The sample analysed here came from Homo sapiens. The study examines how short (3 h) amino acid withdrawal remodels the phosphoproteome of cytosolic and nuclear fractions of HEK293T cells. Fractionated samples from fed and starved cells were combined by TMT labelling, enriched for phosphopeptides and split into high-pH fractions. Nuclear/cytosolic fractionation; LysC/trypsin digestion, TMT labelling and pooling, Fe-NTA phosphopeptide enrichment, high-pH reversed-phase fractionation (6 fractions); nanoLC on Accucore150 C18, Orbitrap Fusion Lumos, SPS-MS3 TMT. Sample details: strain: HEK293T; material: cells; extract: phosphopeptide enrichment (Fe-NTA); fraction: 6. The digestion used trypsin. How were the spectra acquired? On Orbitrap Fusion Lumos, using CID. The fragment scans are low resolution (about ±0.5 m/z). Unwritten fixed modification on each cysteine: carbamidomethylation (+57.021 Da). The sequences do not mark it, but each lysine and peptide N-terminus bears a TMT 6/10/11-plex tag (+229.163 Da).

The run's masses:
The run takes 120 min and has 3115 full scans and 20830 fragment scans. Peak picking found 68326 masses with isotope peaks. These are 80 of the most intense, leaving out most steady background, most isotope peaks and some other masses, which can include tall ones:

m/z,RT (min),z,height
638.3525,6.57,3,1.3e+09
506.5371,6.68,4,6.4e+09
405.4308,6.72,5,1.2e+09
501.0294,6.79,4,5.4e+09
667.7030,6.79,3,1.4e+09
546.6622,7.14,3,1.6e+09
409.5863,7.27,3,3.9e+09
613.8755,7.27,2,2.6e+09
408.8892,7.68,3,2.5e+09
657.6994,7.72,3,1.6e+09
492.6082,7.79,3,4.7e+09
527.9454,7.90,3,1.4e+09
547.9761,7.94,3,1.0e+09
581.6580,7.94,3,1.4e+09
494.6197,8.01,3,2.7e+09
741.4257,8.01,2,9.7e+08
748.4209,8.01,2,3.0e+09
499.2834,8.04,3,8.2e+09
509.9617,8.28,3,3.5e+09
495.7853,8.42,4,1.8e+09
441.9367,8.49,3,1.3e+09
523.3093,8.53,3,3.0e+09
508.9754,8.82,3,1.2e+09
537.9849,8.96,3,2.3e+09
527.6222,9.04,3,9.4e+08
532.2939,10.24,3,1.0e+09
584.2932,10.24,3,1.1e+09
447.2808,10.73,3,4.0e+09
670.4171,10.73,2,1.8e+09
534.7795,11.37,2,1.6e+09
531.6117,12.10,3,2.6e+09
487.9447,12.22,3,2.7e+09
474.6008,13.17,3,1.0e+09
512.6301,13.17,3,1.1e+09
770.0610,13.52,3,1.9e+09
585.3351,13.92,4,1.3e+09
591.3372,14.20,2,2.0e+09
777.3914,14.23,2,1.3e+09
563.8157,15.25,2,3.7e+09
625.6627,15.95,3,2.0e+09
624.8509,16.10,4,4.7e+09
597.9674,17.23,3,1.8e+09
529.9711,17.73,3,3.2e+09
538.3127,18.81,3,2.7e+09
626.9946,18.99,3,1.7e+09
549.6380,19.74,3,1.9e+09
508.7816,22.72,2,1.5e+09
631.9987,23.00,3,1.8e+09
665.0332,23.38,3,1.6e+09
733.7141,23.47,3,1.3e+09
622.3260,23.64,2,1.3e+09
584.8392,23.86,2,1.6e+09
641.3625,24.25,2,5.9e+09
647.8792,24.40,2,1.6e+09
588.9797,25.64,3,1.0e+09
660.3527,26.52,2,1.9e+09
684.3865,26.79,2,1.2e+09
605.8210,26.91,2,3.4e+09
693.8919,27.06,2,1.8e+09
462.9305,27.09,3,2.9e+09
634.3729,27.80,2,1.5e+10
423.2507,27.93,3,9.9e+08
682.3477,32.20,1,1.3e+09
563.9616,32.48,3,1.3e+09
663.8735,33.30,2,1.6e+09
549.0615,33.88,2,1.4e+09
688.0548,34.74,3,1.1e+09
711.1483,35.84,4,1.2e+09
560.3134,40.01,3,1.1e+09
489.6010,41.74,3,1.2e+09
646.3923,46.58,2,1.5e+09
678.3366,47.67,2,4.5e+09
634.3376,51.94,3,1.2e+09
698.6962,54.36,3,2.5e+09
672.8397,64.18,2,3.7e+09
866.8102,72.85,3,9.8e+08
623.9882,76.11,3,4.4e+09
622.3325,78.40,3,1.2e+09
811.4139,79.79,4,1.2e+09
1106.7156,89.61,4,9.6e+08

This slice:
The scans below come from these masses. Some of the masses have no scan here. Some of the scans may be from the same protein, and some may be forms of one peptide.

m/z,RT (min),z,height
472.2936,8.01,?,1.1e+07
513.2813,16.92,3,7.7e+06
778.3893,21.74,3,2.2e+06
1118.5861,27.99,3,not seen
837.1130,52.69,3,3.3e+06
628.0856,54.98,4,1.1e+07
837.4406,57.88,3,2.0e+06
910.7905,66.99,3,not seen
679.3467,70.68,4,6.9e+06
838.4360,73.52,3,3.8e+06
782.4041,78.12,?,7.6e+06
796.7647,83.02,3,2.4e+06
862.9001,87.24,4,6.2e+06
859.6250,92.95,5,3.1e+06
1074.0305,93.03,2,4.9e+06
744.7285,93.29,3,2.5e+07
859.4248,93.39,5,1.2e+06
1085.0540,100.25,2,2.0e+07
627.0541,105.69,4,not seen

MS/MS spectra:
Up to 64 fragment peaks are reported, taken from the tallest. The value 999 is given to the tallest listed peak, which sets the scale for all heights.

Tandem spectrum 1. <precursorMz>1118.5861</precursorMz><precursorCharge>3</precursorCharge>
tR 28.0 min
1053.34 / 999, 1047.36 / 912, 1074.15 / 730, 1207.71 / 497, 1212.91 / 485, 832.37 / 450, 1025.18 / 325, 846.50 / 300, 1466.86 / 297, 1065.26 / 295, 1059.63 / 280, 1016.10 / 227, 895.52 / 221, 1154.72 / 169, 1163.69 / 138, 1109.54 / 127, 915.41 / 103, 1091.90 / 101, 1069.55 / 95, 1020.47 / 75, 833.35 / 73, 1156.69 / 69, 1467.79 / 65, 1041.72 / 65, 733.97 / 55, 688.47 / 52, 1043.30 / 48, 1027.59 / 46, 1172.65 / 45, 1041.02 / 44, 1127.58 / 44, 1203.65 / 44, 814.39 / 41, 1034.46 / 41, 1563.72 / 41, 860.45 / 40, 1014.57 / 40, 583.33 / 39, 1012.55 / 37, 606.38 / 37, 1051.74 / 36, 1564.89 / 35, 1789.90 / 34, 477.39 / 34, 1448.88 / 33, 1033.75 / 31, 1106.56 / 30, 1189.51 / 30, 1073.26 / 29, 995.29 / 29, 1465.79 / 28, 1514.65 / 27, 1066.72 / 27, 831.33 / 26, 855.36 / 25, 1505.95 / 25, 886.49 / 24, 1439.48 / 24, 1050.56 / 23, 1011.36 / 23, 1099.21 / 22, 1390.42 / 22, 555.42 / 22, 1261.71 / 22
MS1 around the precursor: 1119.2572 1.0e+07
What each peak is: 477.39 -> y2 +TK, 606.38 -> y3 +E, 832.37 -> y5 +PE, 1207.71 -> y8 +PPT(ph), 688.47 -> b2 +TK, 1014.57 -> b5 +PTQ, 1156.69 -> b7 +AA, 831.33 -> b12++, 1074.15 -> b14++ +QK, 1439.48 -> b20++, 814.39 -> y5-H2O, 915.41 -> y6-H3PO4, 1012.55 -> y7-H3PO4, 1109.54 -> y8-H3PO4, 1189.51 -> y8-H2O, 555.42 -> y8-H3PO4++, 1050.56 -> y15-H3PO4++, 1025.18 -> b14-H3PO4++, 1065.26 -> b14-H2O++, 1212.91 -> b17-H3PO4++, 1390.42 -> b20-H3PO4++, 846.50 -> b13-H3PO4++ or y11-H3PO4++, 895.52 -> y11++ or b13++, 1466.86 -> y9-H3PO4 or b11-H3PO4, 833.35 -> y5 M+1
Potential peptides:
* TKPTQAAGPSS(ph)PQKPPT(ph)PEETK, 85%
* TKPTQAAGPS(ph)SPQKPPT(ph)PEETK, 15%
The doubt is over which residue is modified.
Source protein: DNA repair protein XRCC1 (XRCC1, P18887)

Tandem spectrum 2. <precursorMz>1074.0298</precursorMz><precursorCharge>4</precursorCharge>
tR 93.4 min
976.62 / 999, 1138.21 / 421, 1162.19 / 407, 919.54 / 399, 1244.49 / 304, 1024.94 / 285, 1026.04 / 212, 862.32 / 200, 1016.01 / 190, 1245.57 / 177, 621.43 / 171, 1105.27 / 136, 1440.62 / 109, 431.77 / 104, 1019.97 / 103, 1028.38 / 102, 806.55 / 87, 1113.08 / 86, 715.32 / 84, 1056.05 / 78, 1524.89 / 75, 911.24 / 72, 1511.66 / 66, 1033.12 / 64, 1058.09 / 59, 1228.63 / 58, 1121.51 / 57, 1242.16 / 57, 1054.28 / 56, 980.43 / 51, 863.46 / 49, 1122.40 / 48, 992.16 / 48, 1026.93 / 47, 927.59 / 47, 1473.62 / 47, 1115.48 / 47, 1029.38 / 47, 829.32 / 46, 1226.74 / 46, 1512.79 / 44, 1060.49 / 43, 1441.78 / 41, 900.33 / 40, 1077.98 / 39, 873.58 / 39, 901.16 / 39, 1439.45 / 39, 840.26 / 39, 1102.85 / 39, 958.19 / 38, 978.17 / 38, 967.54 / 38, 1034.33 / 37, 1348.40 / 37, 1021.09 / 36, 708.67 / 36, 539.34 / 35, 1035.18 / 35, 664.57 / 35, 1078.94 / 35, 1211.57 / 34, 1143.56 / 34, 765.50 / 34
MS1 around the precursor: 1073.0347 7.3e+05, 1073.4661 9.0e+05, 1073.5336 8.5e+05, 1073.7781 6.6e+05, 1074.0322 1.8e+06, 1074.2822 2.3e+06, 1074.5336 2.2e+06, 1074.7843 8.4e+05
What each peak is: 539.34 -> y2 +YK, 862.32 -> y5 +PPE, 431.77 -> y5++, 621.43 -> y8++ +PTT(ph), 806.55 -> y12++, 919.54 -> y14++ +PE, 976.62 -> y15++ +N, 1105.27 -> y18++ +ASV, 715.32 -> b5, 829.32 -> b6 +N, 900.33 -> b7 +A, 1028.38 -> b8 +Q, 1115.48 -> b9 +S, 1244.49 -> b10 +E, 1440.62 -> b12 +PV, 1511.66 -> b13 +A, 1077.98 -> b19++, 1121.51 -> b20++ +S, 1143.56 -> y8-H3PO4, 927.59 -> y15-H3PO4++, 1056.05 -> y18-H3PO4++, 1473.62 -> b27-H2O++, 863.46 -> y5 M+1, 1029.38 -> b8 M+1, 1245.57 -> b10 M+1, 1441.78 -> b12 M+1, 1512.79 -> b13 M+1
Potential peptides:
* DLTGVNAQSEPVASGWELASVNPEPVSSPTT(ph)PPEYK at M+1, 65%
* DLTGVNAQSEPVASGWELASVNPEPVSSPT(ph)TPPEYK at M+1, 15%
* DLTGVNAQSEPVASGWELASVNPEPVSS(ph)PTTPPEYK at M+1, 10%
The doubt is over which residue is modified.
Source protein: Cerebellar degeneration-related protein 2 (CDR2, Q01850)

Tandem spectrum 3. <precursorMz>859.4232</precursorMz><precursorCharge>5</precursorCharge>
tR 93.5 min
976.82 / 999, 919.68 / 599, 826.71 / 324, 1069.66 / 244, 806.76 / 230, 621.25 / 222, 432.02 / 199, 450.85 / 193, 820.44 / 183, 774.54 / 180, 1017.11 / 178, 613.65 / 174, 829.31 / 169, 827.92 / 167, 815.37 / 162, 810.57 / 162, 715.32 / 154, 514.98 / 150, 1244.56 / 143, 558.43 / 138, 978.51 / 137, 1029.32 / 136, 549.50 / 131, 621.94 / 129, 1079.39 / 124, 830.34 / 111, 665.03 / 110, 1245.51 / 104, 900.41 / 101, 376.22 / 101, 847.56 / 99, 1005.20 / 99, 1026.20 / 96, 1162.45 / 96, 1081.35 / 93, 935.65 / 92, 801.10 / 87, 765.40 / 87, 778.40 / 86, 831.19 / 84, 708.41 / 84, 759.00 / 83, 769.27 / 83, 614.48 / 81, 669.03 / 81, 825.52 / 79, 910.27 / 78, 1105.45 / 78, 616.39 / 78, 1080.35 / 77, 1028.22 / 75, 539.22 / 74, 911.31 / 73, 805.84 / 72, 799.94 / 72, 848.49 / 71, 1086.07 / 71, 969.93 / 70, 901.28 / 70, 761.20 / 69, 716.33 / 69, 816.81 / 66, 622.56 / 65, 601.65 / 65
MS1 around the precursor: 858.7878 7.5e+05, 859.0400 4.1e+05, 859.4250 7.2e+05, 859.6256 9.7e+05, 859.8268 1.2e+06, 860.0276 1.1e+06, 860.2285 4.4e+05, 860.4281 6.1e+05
What each peak is: 376.22 -> y1 +K, 539.22 -> y2 +Y, 765.40 -> y4 +PE, 621.25 -> y8++, 665.03 -> y9++ +S, 708.41 -> y10++ +S, 919.68 -> y14++, 1105.45 -> y18++, 616.39 -> b4, 715.32 -> b5 +V, 829.31 -> b6 +N, 900.41 -> b7 +A, 1244.56 -> b10 +QSE, 976.82 -> y15++ or y16-H3PO4++, 716.33 -> b5 M+1, 830.34 -> b6 M+1, 901.28 -> b7 M+1, 1245.51 -> b10 M+1
Potential peptides:
* DLTGVNAQSEPVASGWELASVNPEPVSSPTT(ph)PPEYK at M+1, 65%
* DLTGVNAQSEPVASGWELASVNPEPVSS(ph)PTTPPEYK at M+1, 15%
* DLTGVNAQSEPVASGWELASVNPEPVSSPT(ph)TPPEYK at M+1, 10%
* DLTGVNAQSEPVASGWELASVN(deam)PEPVSSPT(ph)TPPEYK, 5%
Source protein: Cerebellar degeneration-related protein 2 (CDR2, Q01850)

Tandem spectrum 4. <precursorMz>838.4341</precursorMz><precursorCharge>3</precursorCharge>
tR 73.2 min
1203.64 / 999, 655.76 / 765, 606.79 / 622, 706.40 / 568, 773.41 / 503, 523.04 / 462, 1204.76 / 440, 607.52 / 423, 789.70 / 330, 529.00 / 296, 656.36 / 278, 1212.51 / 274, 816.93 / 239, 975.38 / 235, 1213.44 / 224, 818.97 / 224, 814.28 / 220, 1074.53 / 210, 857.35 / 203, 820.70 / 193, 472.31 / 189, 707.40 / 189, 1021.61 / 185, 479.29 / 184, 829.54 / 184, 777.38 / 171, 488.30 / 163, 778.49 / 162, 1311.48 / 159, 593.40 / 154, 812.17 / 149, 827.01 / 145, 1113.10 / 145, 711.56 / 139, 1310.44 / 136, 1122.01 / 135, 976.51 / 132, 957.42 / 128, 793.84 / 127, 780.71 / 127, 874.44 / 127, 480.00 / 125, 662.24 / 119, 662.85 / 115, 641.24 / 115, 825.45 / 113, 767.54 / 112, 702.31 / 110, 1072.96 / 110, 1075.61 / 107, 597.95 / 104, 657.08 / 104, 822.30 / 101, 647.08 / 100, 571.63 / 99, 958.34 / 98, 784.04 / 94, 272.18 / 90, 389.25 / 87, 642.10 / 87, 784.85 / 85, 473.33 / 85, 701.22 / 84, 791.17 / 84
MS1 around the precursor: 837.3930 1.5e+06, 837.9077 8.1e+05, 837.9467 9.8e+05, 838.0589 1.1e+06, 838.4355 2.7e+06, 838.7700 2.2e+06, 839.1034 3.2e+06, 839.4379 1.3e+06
What each peak is: 272.18 -> y2 +PR, 472.31 -> y4 +SL, 777.38 -> y7 +PAH, 389.25 -> y7++, 571.63 -> y10++ +SPT(ph), 607.52 -> y11++ +A, 1310.44 -> y12 +P, 655.76 -> y12++, 820.70 -> y15++ +TVE, 593.40 -> b3 +LSY, 706.40 -> b4 +L, 874.44 -> b6 +PA, 975.38 -> b7 +T, 1074.53 -> b8 +V, 1203.64 -> b9 +E, 1021.61 -> b17++, 1122.01 -> b19++ +SL, 662.24 -> y6-H2O, 523.04 -> y10-H3PO4++, 957.42 -> y9-H3PO4 or b7-H2O, 707.40 -> b4 M+1, 976.51 -> b7 M+1, 1075.61 -> b8 M+1, 1204.76 -> b9 M+1
Potential peptides:
* LSYLPATVEPASPT(ph)PAHSLPR, 85%
* LSYLPATVEPAS(ph)PTPAHSLPR, 15%
The doubt is over which residue is modified.
Source protein: Sphingosine kinase 2 (SPHK2, Q9NRA0)

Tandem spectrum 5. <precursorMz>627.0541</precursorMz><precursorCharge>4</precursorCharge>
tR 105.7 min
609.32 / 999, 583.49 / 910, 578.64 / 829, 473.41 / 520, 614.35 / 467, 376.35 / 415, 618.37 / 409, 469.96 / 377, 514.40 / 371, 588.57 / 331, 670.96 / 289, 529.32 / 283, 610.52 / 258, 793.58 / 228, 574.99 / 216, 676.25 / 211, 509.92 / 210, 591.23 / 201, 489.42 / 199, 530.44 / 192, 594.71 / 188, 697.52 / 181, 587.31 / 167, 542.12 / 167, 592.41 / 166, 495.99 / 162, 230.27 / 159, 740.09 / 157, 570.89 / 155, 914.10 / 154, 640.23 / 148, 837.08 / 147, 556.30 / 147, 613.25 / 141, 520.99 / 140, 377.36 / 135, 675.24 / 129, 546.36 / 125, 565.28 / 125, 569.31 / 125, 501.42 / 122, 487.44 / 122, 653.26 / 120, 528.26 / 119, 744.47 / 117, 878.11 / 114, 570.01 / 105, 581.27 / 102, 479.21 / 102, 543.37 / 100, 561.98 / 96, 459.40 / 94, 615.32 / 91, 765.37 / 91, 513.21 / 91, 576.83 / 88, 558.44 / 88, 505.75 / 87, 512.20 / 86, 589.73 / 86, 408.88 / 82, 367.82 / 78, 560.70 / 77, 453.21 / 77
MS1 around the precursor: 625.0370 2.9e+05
What each peak is: 376.35 -> y1 +K, 473.41 -> y2 +P, 587.31 -> y3 +N, 367.82 -> y4++ +M(ox), 453.21 -> y6++ +AV, 583.49 -> y8++ +FN, 740.09 -> y11++ +EAL, 618.37 -> b4, 514.40 -> b7++ +T(ph)DL, 614.35 -> b9++ +EA, 670.96 -> b10++ +L, 744.47 -> b11++ +F, 837.08 -> b13++ +NA, 565.28 -> b9-H3PO4++, 377.36 -> y1 M+1
Potential peptides:
* GDSET(ph)DLEALFNAVM(ox)NPK, 85%
* GDS(ph)ETDLEALFNAVM(ox)NPK, 15%
The doubt is over which residue is modified.
Source protein: Transcriptional coactivator YAP1 (YAP1, P46937)

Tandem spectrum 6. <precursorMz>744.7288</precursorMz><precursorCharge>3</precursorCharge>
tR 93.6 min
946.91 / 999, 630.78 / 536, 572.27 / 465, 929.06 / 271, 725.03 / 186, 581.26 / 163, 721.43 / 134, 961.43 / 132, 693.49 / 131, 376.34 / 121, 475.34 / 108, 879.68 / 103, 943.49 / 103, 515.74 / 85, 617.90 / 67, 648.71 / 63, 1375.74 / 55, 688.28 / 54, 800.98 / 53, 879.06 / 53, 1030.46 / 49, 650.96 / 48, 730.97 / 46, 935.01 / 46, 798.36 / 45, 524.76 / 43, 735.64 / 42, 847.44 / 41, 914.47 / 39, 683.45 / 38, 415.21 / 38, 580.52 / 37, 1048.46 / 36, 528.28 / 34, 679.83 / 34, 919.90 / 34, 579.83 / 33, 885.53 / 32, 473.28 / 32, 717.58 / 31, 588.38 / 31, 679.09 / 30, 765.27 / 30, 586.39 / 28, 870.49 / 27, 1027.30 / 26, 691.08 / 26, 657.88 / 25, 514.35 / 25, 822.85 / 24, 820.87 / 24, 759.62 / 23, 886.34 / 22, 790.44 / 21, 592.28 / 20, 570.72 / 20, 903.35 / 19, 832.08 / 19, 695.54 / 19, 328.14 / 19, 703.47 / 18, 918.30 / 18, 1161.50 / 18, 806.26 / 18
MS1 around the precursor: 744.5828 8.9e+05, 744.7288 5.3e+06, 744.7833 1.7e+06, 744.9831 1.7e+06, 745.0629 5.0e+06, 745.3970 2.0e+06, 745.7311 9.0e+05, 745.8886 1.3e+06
What each peak is: 376.34 -> y1 +K, 475.34 -> y2 +V, 588.38 -> y3 +I, 790.44 -> y5 +SD, 847.44 -> y6 +G, 914.47 -> b6, 657.88 -> b10++, 693.49 -> b11++ +A, 879.68 -> b15++, 929.06 -> b16++ +V, 473.28 -> b3-H3PO4, 592.28 -> b9-H2O++
Potential peptides:
* SSS(ph)ETILSSLAGSDIVK, 25%
* SS(ph)SETILSSLAGSDIVK, 25%
* SSSET(ph)ILSSLAGSDIVK, 10%
* S(ph)SSETILSSLAGSDIVK, 10%
The doubt is over which residue is modified.
Source protein: Cerebellar degeneration-related protein 2 (CDR2, Q01850), if the peptide is right

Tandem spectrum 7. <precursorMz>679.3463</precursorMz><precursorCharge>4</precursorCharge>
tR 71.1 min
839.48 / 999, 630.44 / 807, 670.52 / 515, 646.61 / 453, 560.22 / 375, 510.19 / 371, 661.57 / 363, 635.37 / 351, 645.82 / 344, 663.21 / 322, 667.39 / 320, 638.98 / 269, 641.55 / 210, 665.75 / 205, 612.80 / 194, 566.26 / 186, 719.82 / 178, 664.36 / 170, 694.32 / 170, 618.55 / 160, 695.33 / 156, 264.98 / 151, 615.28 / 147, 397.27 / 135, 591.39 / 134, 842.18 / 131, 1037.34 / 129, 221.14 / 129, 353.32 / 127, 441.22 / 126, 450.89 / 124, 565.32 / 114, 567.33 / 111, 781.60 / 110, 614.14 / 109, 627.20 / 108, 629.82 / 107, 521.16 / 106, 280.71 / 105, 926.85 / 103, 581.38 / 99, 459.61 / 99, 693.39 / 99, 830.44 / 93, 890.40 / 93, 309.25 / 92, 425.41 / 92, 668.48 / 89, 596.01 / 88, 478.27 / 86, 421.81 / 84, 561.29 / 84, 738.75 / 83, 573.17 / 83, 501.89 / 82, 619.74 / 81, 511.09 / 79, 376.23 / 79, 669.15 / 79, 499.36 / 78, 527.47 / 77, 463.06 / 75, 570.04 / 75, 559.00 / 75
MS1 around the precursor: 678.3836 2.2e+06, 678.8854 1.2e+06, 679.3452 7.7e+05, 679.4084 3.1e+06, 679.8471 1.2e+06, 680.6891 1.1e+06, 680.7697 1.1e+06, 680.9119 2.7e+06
What each peak is: 376.23 -> y1 +K, 463.06 -> y2 +S, 560.22 -> y3 +P, 280.71 -> y3++, 661.57 -> y4 +T, 421.81 -> y5++ +T(ph), 478.27 -> y6++ +L, 719.82 -> y11++, 839.48 -> y14++ +PAA, 890.40 -> y15++ +T, 1037.34 -> b8, 638.98 -> b11++ +PAA, 738.75 -> b13++ +LS, 629.82 -> b11-H2O++, 561.29 -> y3 M+1
Potential peptides:
* DSMNATSTPAALSPSVLT(ph)TPSK, 70%
* DSMNATSTPAALSPSVLTT(ph)PSK, 25%
The doubt is over which residue is modified.
Source protein: Protein HIRA (HIRA, P54198)

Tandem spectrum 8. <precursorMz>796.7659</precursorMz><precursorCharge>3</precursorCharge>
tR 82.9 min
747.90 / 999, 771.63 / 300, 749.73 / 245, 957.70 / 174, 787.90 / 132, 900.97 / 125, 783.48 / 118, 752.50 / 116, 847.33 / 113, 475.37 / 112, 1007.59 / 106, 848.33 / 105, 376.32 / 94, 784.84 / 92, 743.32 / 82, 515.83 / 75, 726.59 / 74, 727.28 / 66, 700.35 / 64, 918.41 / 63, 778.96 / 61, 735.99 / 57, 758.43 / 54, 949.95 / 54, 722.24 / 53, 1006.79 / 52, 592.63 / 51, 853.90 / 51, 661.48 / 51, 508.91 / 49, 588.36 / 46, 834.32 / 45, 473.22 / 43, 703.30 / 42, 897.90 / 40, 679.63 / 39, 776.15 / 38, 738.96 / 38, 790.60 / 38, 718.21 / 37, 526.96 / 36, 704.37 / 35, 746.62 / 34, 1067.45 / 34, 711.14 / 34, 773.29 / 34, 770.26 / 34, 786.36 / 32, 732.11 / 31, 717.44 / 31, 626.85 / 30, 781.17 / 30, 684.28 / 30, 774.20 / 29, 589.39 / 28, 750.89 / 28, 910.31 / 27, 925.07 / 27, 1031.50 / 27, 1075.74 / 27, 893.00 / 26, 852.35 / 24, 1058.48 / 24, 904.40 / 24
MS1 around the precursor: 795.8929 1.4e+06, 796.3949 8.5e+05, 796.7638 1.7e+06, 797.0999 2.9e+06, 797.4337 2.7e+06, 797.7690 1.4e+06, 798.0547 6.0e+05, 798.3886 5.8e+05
What each peak is: 376.32 -> y1 +K, 475.37 -> y2 +V, 588.36 -> y3 +I, 703.30 -> y4 +D, 847.33 -> y6 +GS, 918.41 -> y7 +A, 1031.50 -> y8 +L, 473.22 -> b2 +RS, 771.63 -> b12++, 900.97 -> b15++ +GSD, 957.70 -> b16++ +I, 747.90 -> y12-NH3++ or y12-H2O++
Potential peptides:
* RSSSETILS(ph)SLAGSDIVK, 35%
* RSSSETILSS(ph)LAGSDIVK, 35%
* RSSS(ph)ETILSSLAGSDIVK, 5%
* RSS(ph)SETILSSLAGSDIVK, 5%
The doubt is over which residue is modified.
Source protein: Cerebellar degeneration-related protein 2 (CDR2, Q01850), if the peptide is right

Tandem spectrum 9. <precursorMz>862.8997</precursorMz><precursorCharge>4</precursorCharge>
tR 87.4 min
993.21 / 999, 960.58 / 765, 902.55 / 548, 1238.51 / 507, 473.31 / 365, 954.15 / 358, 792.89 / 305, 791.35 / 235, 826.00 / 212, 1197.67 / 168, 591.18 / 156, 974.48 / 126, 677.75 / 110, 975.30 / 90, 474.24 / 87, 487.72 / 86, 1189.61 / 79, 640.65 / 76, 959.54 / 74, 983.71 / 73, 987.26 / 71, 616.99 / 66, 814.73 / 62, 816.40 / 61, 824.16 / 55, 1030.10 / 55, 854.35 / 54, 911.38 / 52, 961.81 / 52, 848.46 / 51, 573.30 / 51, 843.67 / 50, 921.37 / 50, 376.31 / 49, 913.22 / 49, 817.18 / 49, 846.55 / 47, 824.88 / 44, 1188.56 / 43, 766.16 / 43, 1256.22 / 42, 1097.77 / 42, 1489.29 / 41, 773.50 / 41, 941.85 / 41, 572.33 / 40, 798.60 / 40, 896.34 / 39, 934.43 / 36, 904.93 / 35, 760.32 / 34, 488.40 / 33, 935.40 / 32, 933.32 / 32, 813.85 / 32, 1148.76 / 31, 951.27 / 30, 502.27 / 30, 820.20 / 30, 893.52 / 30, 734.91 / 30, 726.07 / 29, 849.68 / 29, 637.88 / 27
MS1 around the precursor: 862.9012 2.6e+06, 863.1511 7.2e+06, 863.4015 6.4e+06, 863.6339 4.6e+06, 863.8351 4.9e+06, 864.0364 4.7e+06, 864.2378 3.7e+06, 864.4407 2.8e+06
What each peak is: no ion series assigned
Potential peptides: no confident match

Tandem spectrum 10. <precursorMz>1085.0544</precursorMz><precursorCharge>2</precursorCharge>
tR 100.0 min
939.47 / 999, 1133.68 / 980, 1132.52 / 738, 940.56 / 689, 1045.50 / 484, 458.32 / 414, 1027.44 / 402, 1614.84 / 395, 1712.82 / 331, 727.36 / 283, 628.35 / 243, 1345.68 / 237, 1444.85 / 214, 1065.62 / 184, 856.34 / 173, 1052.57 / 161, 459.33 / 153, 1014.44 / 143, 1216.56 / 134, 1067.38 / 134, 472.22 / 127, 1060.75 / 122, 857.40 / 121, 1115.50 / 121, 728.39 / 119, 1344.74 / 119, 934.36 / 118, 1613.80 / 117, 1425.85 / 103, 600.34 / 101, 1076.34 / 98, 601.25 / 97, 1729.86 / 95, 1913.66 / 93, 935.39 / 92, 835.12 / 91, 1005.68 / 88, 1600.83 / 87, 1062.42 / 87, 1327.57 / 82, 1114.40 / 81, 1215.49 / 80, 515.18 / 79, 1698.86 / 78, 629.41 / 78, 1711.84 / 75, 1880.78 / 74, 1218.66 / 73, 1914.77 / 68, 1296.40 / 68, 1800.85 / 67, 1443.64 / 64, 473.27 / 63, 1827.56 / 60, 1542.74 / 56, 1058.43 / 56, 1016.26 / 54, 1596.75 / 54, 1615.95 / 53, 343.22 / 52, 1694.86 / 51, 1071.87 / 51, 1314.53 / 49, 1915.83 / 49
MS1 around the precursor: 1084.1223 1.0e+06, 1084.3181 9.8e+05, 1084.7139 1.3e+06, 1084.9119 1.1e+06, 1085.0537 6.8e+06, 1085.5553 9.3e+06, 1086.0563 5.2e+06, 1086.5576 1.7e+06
What each peak is: 472.22 -> y4, 601.25 -> y5 +E, 934.36 -> y8 +GYI, 1132.52 -> y10 +PT, 1711.84 -> y15, 343.22 -> b1 +L, 458.32 -> b2 +D, 515.18 -> b3 +G, 628.35 -> b4 +L, 727.36 -> b5 +V, 1115.50 -> y10-NH3, 1215.49 -> y11-H3PO4, 1296.40 -> y11-NH3, 1344.74 -> y12-H3PO4, 1443.64 -> y13-H3PO4, 1613.80 -> y15-H3PO4, 1694.86 -> y15-NH3, 939.47 -> b7-H3PO4, 600.34 -> a4, 856.34 -> b6 or y15++, 459.33 -> b2 M+1, 629.41 -> b4 M+1, 728.39 -> b5 M+1, 940.56 -> b7-H3PO4 M+1
Potential peptides:
* LDGLVET(ph)PTGYIESLPR, 95%
Source protein: Nucleosome assembly protein 1-like 1 (NAP1L1, P55209)

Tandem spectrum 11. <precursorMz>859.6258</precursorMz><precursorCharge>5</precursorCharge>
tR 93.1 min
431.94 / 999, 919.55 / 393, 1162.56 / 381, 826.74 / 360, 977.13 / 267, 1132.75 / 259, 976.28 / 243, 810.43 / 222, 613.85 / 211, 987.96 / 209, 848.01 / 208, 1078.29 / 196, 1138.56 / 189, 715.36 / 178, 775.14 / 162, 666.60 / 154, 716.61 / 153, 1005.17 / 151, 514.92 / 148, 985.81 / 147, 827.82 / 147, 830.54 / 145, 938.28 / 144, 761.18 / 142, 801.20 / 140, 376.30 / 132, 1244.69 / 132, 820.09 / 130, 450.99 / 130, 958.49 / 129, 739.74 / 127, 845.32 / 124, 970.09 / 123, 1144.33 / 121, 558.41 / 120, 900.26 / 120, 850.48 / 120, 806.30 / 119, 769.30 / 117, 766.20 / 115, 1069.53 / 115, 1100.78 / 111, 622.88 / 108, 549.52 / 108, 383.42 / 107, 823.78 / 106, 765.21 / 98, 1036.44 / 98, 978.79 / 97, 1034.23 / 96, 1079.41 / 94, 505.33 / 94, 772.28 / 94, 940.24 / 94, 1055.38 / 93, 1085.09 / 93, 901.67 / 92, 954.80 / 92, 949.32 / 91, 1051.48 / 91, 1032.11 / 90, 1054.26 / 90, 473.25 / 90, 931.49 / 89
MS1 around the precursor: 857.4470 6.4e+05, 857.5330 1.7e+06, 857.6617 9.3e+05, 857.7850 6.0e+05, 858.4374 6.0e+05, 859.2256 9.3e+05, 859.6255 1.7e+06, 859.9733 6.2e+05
What each peak is: 376.30 -> y1 +K, 383.42 -> y4++ +PEY, 431.94 -> y5++ +P, 919.55 -> y14++, 715.36 -> b5, 1244.69 -> b10, 1078.29 -> b19++, 1162.56 -> b21-H2O++
Potential peptides:
* DLTGVNAQSEPVASGWELASVNPEPVSSPTT(ph)PPEYK at M+2, 50%
* DLTGVNAQSEPVASGWELASVNPEPVSS(ph)PTTPPEYK at M+2, 30%
* DLTGVNAQSEPVASGWELASVNPEPVS(ph)SPTTPPEYK at M+2, 5%
The doubt is over which residue is modified.
Source protein: Cerebellar degeneration-related protein 2 (CDR2, Q01850)

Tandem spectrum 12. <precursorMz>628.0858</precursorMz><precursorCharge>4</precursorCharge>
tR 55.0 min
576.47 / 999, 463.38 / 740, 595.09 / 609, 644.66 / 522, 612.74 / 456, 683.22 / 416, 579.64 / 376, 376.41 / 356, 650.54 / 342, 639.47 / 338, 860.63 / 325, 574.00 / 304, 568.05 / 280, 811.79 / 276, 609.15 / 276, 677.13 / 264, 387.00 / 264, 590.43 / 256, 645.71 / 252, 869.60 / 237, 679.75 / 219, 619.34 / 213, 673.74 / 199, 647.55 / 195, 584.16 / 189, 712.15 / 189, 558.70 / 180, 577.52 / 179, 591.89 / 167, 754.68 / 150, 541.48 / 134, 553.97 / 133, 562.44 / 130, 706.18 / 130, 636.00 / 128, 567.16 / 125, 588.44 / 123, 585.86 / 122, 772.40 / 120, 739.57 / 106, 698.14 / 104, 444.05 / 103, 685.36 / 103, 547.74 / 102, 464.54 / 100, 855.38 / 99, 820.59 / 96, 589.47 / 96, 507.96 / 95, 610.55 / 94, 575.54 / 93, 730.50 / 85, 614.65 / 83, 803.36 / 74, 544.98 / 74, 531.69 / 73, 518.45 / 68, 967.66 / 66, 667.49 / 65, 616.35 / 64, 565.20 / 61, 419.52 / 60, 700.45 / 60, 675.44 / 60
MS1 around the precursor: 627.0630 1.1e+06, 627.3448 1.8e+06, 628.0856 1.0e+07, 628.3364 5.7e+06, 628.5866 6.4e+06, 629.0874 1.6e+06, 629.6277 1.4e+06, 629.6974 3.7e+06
What each peak is: 376.41 -> y1 +K, 463.38 -> y2 +S, 576.47 -> y3 +L, 675.44 -> y4 +V, 772.40 -> y5 +P, 387.00 -> y5++, 444.05 -> y6++ +N, 644.66 -> y10++, 730.50 -> y12++ +TA, 685.36 -> b5, 647.55 -> b11++, 698.14 -> b12++ +T, 967.66 -> b17++, 667.49 -> b5-H2O, 803.36 -> b14-H2O++, 820.59 -> b15-H3PO4++, 860.63 -> b15-H2O++, 464.54 -> y2 M+1, 577.52 -> y3 M+1
Potential peptides:
* ASPVTTS(ph)PTAATTQNPVLSK, 75%
* ASPVTT(ph)SPTAATTQNPVLSK, 10%
The doubt is over which residue is modified.
Source protein: Ligand-dependent corepressor (LCOR, Q96JN0)

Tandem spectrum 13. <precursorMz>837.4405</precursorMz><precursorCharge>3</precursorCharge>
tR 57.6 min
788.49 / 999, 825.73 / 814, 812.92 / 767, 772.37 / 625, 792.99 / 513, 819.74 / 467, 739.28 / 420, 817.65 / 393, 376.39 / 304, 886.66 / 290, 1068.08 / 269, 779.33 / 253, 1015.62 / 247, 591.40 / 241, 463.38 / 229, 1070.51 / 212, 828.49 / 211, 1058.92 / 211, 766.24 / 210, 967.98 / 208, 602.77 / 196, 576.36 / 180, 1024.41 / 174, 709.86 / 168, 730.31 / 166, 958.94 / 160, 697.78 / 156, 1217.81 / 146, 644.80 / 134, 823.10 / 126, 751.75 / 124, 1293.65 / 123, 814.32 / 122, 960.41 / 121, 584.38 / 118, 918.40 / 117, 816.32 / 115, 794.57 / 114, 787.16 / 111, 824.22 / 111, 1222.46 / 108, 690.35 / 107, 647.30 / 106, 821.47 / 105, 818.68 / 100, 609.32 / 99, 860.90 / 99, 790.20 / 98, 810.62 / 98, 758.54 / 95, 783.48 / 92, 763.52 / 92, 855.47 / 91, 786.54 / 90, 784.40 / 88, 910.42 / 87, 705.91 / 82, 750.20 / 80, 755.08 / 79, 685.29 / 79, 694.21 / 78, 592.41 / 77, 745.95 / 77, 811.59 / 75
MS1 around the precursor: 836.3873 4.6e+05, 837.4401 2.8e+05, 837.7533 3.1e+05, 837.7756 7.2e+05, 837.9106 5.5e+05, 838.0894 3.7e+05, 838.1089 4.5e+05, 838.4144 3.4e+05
What each peak is: 376.39 -> y1 +K, 463.38 -> y2 +S, 576.36 -> y3 +L, 772.37 -> y5 +PV, 886.66 -> y6 +N, 1015.62 -> y7 +Q(deam), 1217.81 -> y9 +TT, 644.80 -> y10++ +A, 779.33 -> y13++ +PTA, 823.10 -> y14++ +S, 584.38 -> b4, 685.29 -> b5 +T, 1222.46 -> b10, 1293.65 -> b11 +A, 647.30 -> b11++, 697.78 -> b12++ +T, 812.92 -> b14++ +TQ(deam), 918.40 -> b16++ +NP, 967.98 -> b17++ +V, 1024.41 -> b18++ +L, 1068.08 -> b19++ +S, 855.47 -> b7-H3PO4, 739.28 -> b13-H2O++
Potential peptides:
* ASPVTT(ph)SPTAATTQ(deam)NPVLSK, 85%
* ASPVTT(ph)SPTAATTQN(deam)PVLSK, 5%
Source protein: Ligand-dependent corepressor (LCOR, Q96JN0)

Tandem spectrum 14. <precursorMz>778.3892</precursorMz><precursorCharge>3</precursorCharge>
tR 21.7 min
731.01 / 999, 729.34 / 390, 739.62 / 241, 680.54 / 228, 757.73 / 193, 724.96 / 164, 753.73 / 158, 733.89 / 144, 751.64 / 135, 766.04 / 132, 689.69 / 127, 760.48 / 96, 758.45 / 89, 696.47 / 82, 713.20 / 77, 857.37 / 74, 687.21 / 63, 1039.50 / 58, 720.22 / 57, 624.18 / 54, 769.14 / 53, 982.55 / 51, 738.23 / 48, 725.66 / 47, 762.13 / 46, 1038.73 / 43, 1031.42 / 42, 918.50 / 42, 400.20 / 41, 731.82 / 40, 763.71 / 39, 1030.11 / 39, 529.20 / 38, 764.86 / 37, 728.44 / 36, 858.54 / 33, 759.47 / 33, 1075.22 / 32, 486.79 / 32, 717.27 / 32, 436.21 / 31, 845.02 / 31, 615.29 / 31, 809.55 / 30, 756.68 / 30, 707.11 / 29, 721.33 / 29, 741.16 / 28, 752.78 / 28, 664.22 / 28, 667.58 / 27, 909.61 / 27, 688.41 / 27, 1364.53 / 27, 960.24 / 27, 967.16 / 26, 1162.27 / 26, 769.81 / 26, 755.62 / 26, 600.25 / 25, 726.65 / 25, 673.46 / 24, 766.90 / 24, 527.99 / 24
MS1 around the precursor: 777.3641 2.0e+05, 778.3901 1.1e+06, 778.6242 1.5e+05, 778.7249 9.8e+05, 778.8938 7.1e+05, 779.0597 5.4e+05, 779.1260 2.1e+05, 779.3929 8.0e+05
What each peak is: 400.20 -> y3 +QPR, 529.20 -> y4 +E, 600.25 -> y5 +A, 687.21 -> y6 +S, 758.45 -> y7 +A, 857.37 -> y8 +V, 1364.53 -> y13, 766.04 -> y14++ +S(ph), 717.27 -> y14-H3PO4++, 436.21 -> b4-H3PO4++, 486.79 -> b5-H3PO4++, 689.69 -> b9-H3PO4++, 739.62 -> b10-H3PO4++, 918.50 -> b14-H3PO4++, 982.55 -> b15-H3PO4++, 757.73 -> y14-NH3++ or y14-H2O++, 688.41 -> y6 M+1, 759.47 -> y7 M+1, 858.54 -> y8 M+1
Potential peptides:
* NKTS(ph)TTSSMVASAEQPR, 70%
* NKT(ph)STTSSMVASAEQPR, 15%
* NKTST(ph)TSSMVASAEQPR, 5%
The doubt is over which residue is modified.
Source protein: Protein phosphatase inhibitor 2 family member B (PPP1R2B, Q6NXS1) (or a close relative)

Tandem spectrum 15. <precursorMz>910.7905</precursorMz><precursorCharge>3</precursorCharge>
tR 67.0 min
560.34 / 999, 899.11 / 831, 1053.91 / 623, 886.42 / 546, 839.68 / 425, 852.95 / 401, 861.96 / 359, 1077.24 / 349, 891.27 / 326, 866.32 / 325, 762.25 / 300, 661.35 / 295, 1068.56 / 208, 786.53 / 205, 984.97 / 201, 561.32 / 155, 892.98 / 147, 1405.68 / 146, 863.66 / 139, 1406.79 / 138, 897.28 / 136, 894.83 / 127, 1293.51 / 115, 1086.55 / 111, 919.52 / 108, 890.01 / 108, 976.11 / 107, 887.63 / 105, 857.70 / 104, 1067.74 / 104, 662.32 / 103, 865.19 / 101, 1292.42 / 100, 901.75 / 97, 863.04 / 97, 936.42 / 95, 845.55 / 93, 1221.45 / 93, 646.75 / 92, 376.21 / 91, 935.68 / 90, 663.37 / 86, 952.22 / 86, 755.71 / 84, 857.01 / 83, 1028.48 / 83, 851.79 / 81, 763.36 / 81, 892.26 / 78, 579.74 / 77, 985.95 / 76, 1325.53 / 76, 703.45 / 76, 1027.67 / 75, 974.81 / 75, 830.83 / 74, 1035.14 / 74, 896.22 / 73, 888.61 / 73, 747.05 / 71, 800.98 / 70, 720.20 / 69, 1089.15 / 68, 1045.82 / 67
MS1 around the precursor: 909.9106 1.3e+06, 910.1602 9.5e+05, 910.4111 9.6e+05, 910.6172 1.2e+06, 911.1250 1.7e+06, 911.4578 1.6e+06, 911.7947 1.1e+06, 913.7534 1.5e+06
What each peak is: 376.21 -> y1 +K, 560.34 -> y3 +PS, 661.35 -> y4 +T, 762.25 -> y5 +T, 579.74 -> y9++, 1325.53 -> y10 +S(ph), 720.20 -> y11++ +L, 755.71 -> y12++ +A, 839.68 -> y14++ +PA, 890.01 -> y15++ +T, 1221.45 -> b10, 646.75 -> b11++ +A, 1405.68 -> b12 +L, 703.45 -> b12++, 984.97 -> b17++, 1027.67 -> y19-H3PO4++, 1067.74 -> y19-H2O++, 786.53 -> b14-H3PO4++, 919.52 -> b16-H2O++, 936.42 -> b17-H3PO4++, 976.11 -> b17-H2O++, 561.32 -> y3 M+1, 662.32 -> y4 M+1, 763.36 -> y5 M+1, 1406.79 -> b12 M+1
Potential peptides:
* DSM(ox)NATSTPAALS(ph)PSVLTTPSK, 70%
* DSM(ox)NATSTPAALSPS(ph)VLTTPSK, 25%
The doubt is over which residue is modified.
Source protein: Protein HIRA (HIRA, P54198)

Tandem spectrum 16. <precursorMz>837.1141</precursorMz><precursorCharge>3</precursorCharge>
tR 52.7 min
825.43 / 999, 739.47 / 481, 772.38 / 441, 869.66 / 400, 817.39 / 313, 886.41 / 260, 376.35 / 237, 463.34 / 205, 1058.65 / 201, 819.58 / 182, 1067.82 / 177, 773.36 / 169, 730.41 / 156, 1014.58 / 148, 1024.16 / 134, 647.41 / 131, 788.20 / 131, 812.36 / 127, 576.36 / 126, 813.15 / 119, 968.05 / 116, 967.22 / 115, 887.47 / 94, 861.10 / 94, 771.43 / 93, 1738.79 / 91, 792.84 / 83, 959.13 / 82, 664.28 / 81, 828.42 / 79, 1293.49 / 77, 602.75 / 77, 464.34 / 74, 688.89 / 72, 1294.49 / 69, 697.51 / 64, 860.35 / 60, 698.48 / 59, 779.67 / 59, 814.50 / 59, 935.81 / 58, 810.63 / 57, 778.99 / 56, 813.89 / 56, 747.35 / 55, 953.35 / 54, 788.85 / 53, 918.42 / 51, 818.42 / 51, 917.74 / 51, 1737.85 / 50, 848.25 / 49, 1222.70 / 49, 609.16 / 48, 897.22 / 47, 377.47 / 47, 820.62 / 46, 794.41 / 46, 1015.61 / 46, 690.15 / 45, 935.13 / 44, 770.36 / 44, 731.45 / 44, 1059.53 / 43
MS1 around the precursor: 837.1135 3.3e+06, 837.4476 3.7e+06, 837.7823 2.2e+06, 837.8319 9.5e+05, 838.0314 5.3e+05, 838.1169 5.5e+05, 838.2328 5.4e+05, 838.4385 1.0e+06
Relative to scan 13, this peptide measures about 0.98 Da lighter. Recurring here: that scan's b18++, b19++, y1, y2, y3, y5, y6 and y13++.
What each peak is: 376.35 -> y1 +K, 463.34 -> y2 +S, 576.36 -> y3 +L, 772.38 -> y5 +PV, 886.41 -> y6 +N, 1014.58 -> y7 +Q, 730.41 -> y12++, 778.99 -> y13++ +P, 664.28 -> b4, 953.35 -> b7 +TTS, 1222.70 -> b10 +PTA, 1293.49 -> b11 +A, 647.41 -> b11++, 812.36 -> b14++ +TTQ, 1737.85 -> b15 +N, 869.66 -> b15++, 967.22 -> b17++ +PV, 1024.16 -> b18++ +L, 1067.82 -> b19++ +S, 747.35 -> b5-H2O, 848.25 -> b6-H2O, 602.75 -> b10-H2O++, 688.89 -> b12-H2O++, 739.47 -> b13-H2O++, 860.35 -> b15-H2O++, 1058.65 -> b19-H2O++, 377.47 -> y1 M+1, 464.34 -> y2 M+1, 773.36 -> y5 M+1, 887.47 -> y6 M+1, 1015.61 -> y7 M+1, 1294.49 -> b11 M+1
Potential peptides:
* AS(ph)PVTTSPTAATTQNPVLSK, 95%
Source protein: Ligand-dependent corepressor (LCOR, Q96JN0)

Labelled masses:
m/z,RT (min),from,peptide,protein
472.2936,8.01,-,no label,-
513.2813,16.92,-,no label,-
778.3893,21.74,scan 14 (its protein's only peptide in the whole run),NKTS(ph)TTSSMVASAEQPR (site uncertain),PPP1R2B (or a close relative) (rests on one peptide)
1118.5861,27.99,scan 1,TKPTQAAGPSS(ph)PQKPPT(ph)PEETK (site uncertain),XRCC1
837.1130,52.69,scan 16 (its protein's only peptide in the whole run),AS(ph)PVTTSPTAATTQNPVLSK,LCOR (rests on one peptide)
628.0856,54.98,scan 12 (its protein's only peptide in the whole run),ASPVTTS(ph)PTAATTQNPVLSK (site uncertain),LCOR (rests on one peptide)
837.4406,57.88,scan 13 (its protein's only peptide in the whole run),ASPVTT(ph)SPTAATTQ(deam)NPVLSK,LCOR (rests on one peptide)
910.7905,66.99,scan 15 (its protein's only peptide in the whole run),DSM(ox)NATSTPAALS(ph)PSVLTTPSK (site uncertain),HIRA (rests on one peptide)
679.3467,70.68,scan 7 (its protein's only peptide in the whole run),DSMNATSTPAALSPSVLT(ph)TPSK (site uncertain),HIRA (rests on one peptide)
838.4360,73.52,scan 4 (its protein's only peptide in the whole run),LSYLPATVEPASPT(ph)PAHSLPR (site uncertain),SPHK2 (rests on one peptide)
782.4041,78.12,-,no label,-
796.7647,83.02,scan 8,RSSSETILS(ph)SLAGSDIVK (only a guess),"CDR2, if the peptide is right"
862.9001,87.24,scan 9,no label,-
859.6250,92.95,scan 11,DLTGVNAQSEPVASGWELASVNPEPVSSPTT(ph)PPEYK at M+2 (site uncertain),CDR2
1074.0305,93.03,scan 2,DLTGVNAQSEPVASGWELASVNPEPVSSPTT(ph)PPEYK at M+1 (site uncertain),CDR2
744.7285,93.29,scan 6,SSS(ph)ETILSSLAGSDIVK (only a guess),"CDR2, if the peptide is right"
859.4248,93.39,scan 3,DLTGVNAQSEPVASGWELASVNPEPVSSPTT(ph)PPEYK at M+1 (modification uncertain),CDR2
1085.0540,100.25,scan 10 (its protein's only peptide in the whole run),LDGLVET(ph)PTGYIESLPR,NAP1L1 (rests on one peptide)
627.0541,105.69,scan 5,GDSET(ph)DLEALFNAVM(ox)NPK (site uncertain),YAP1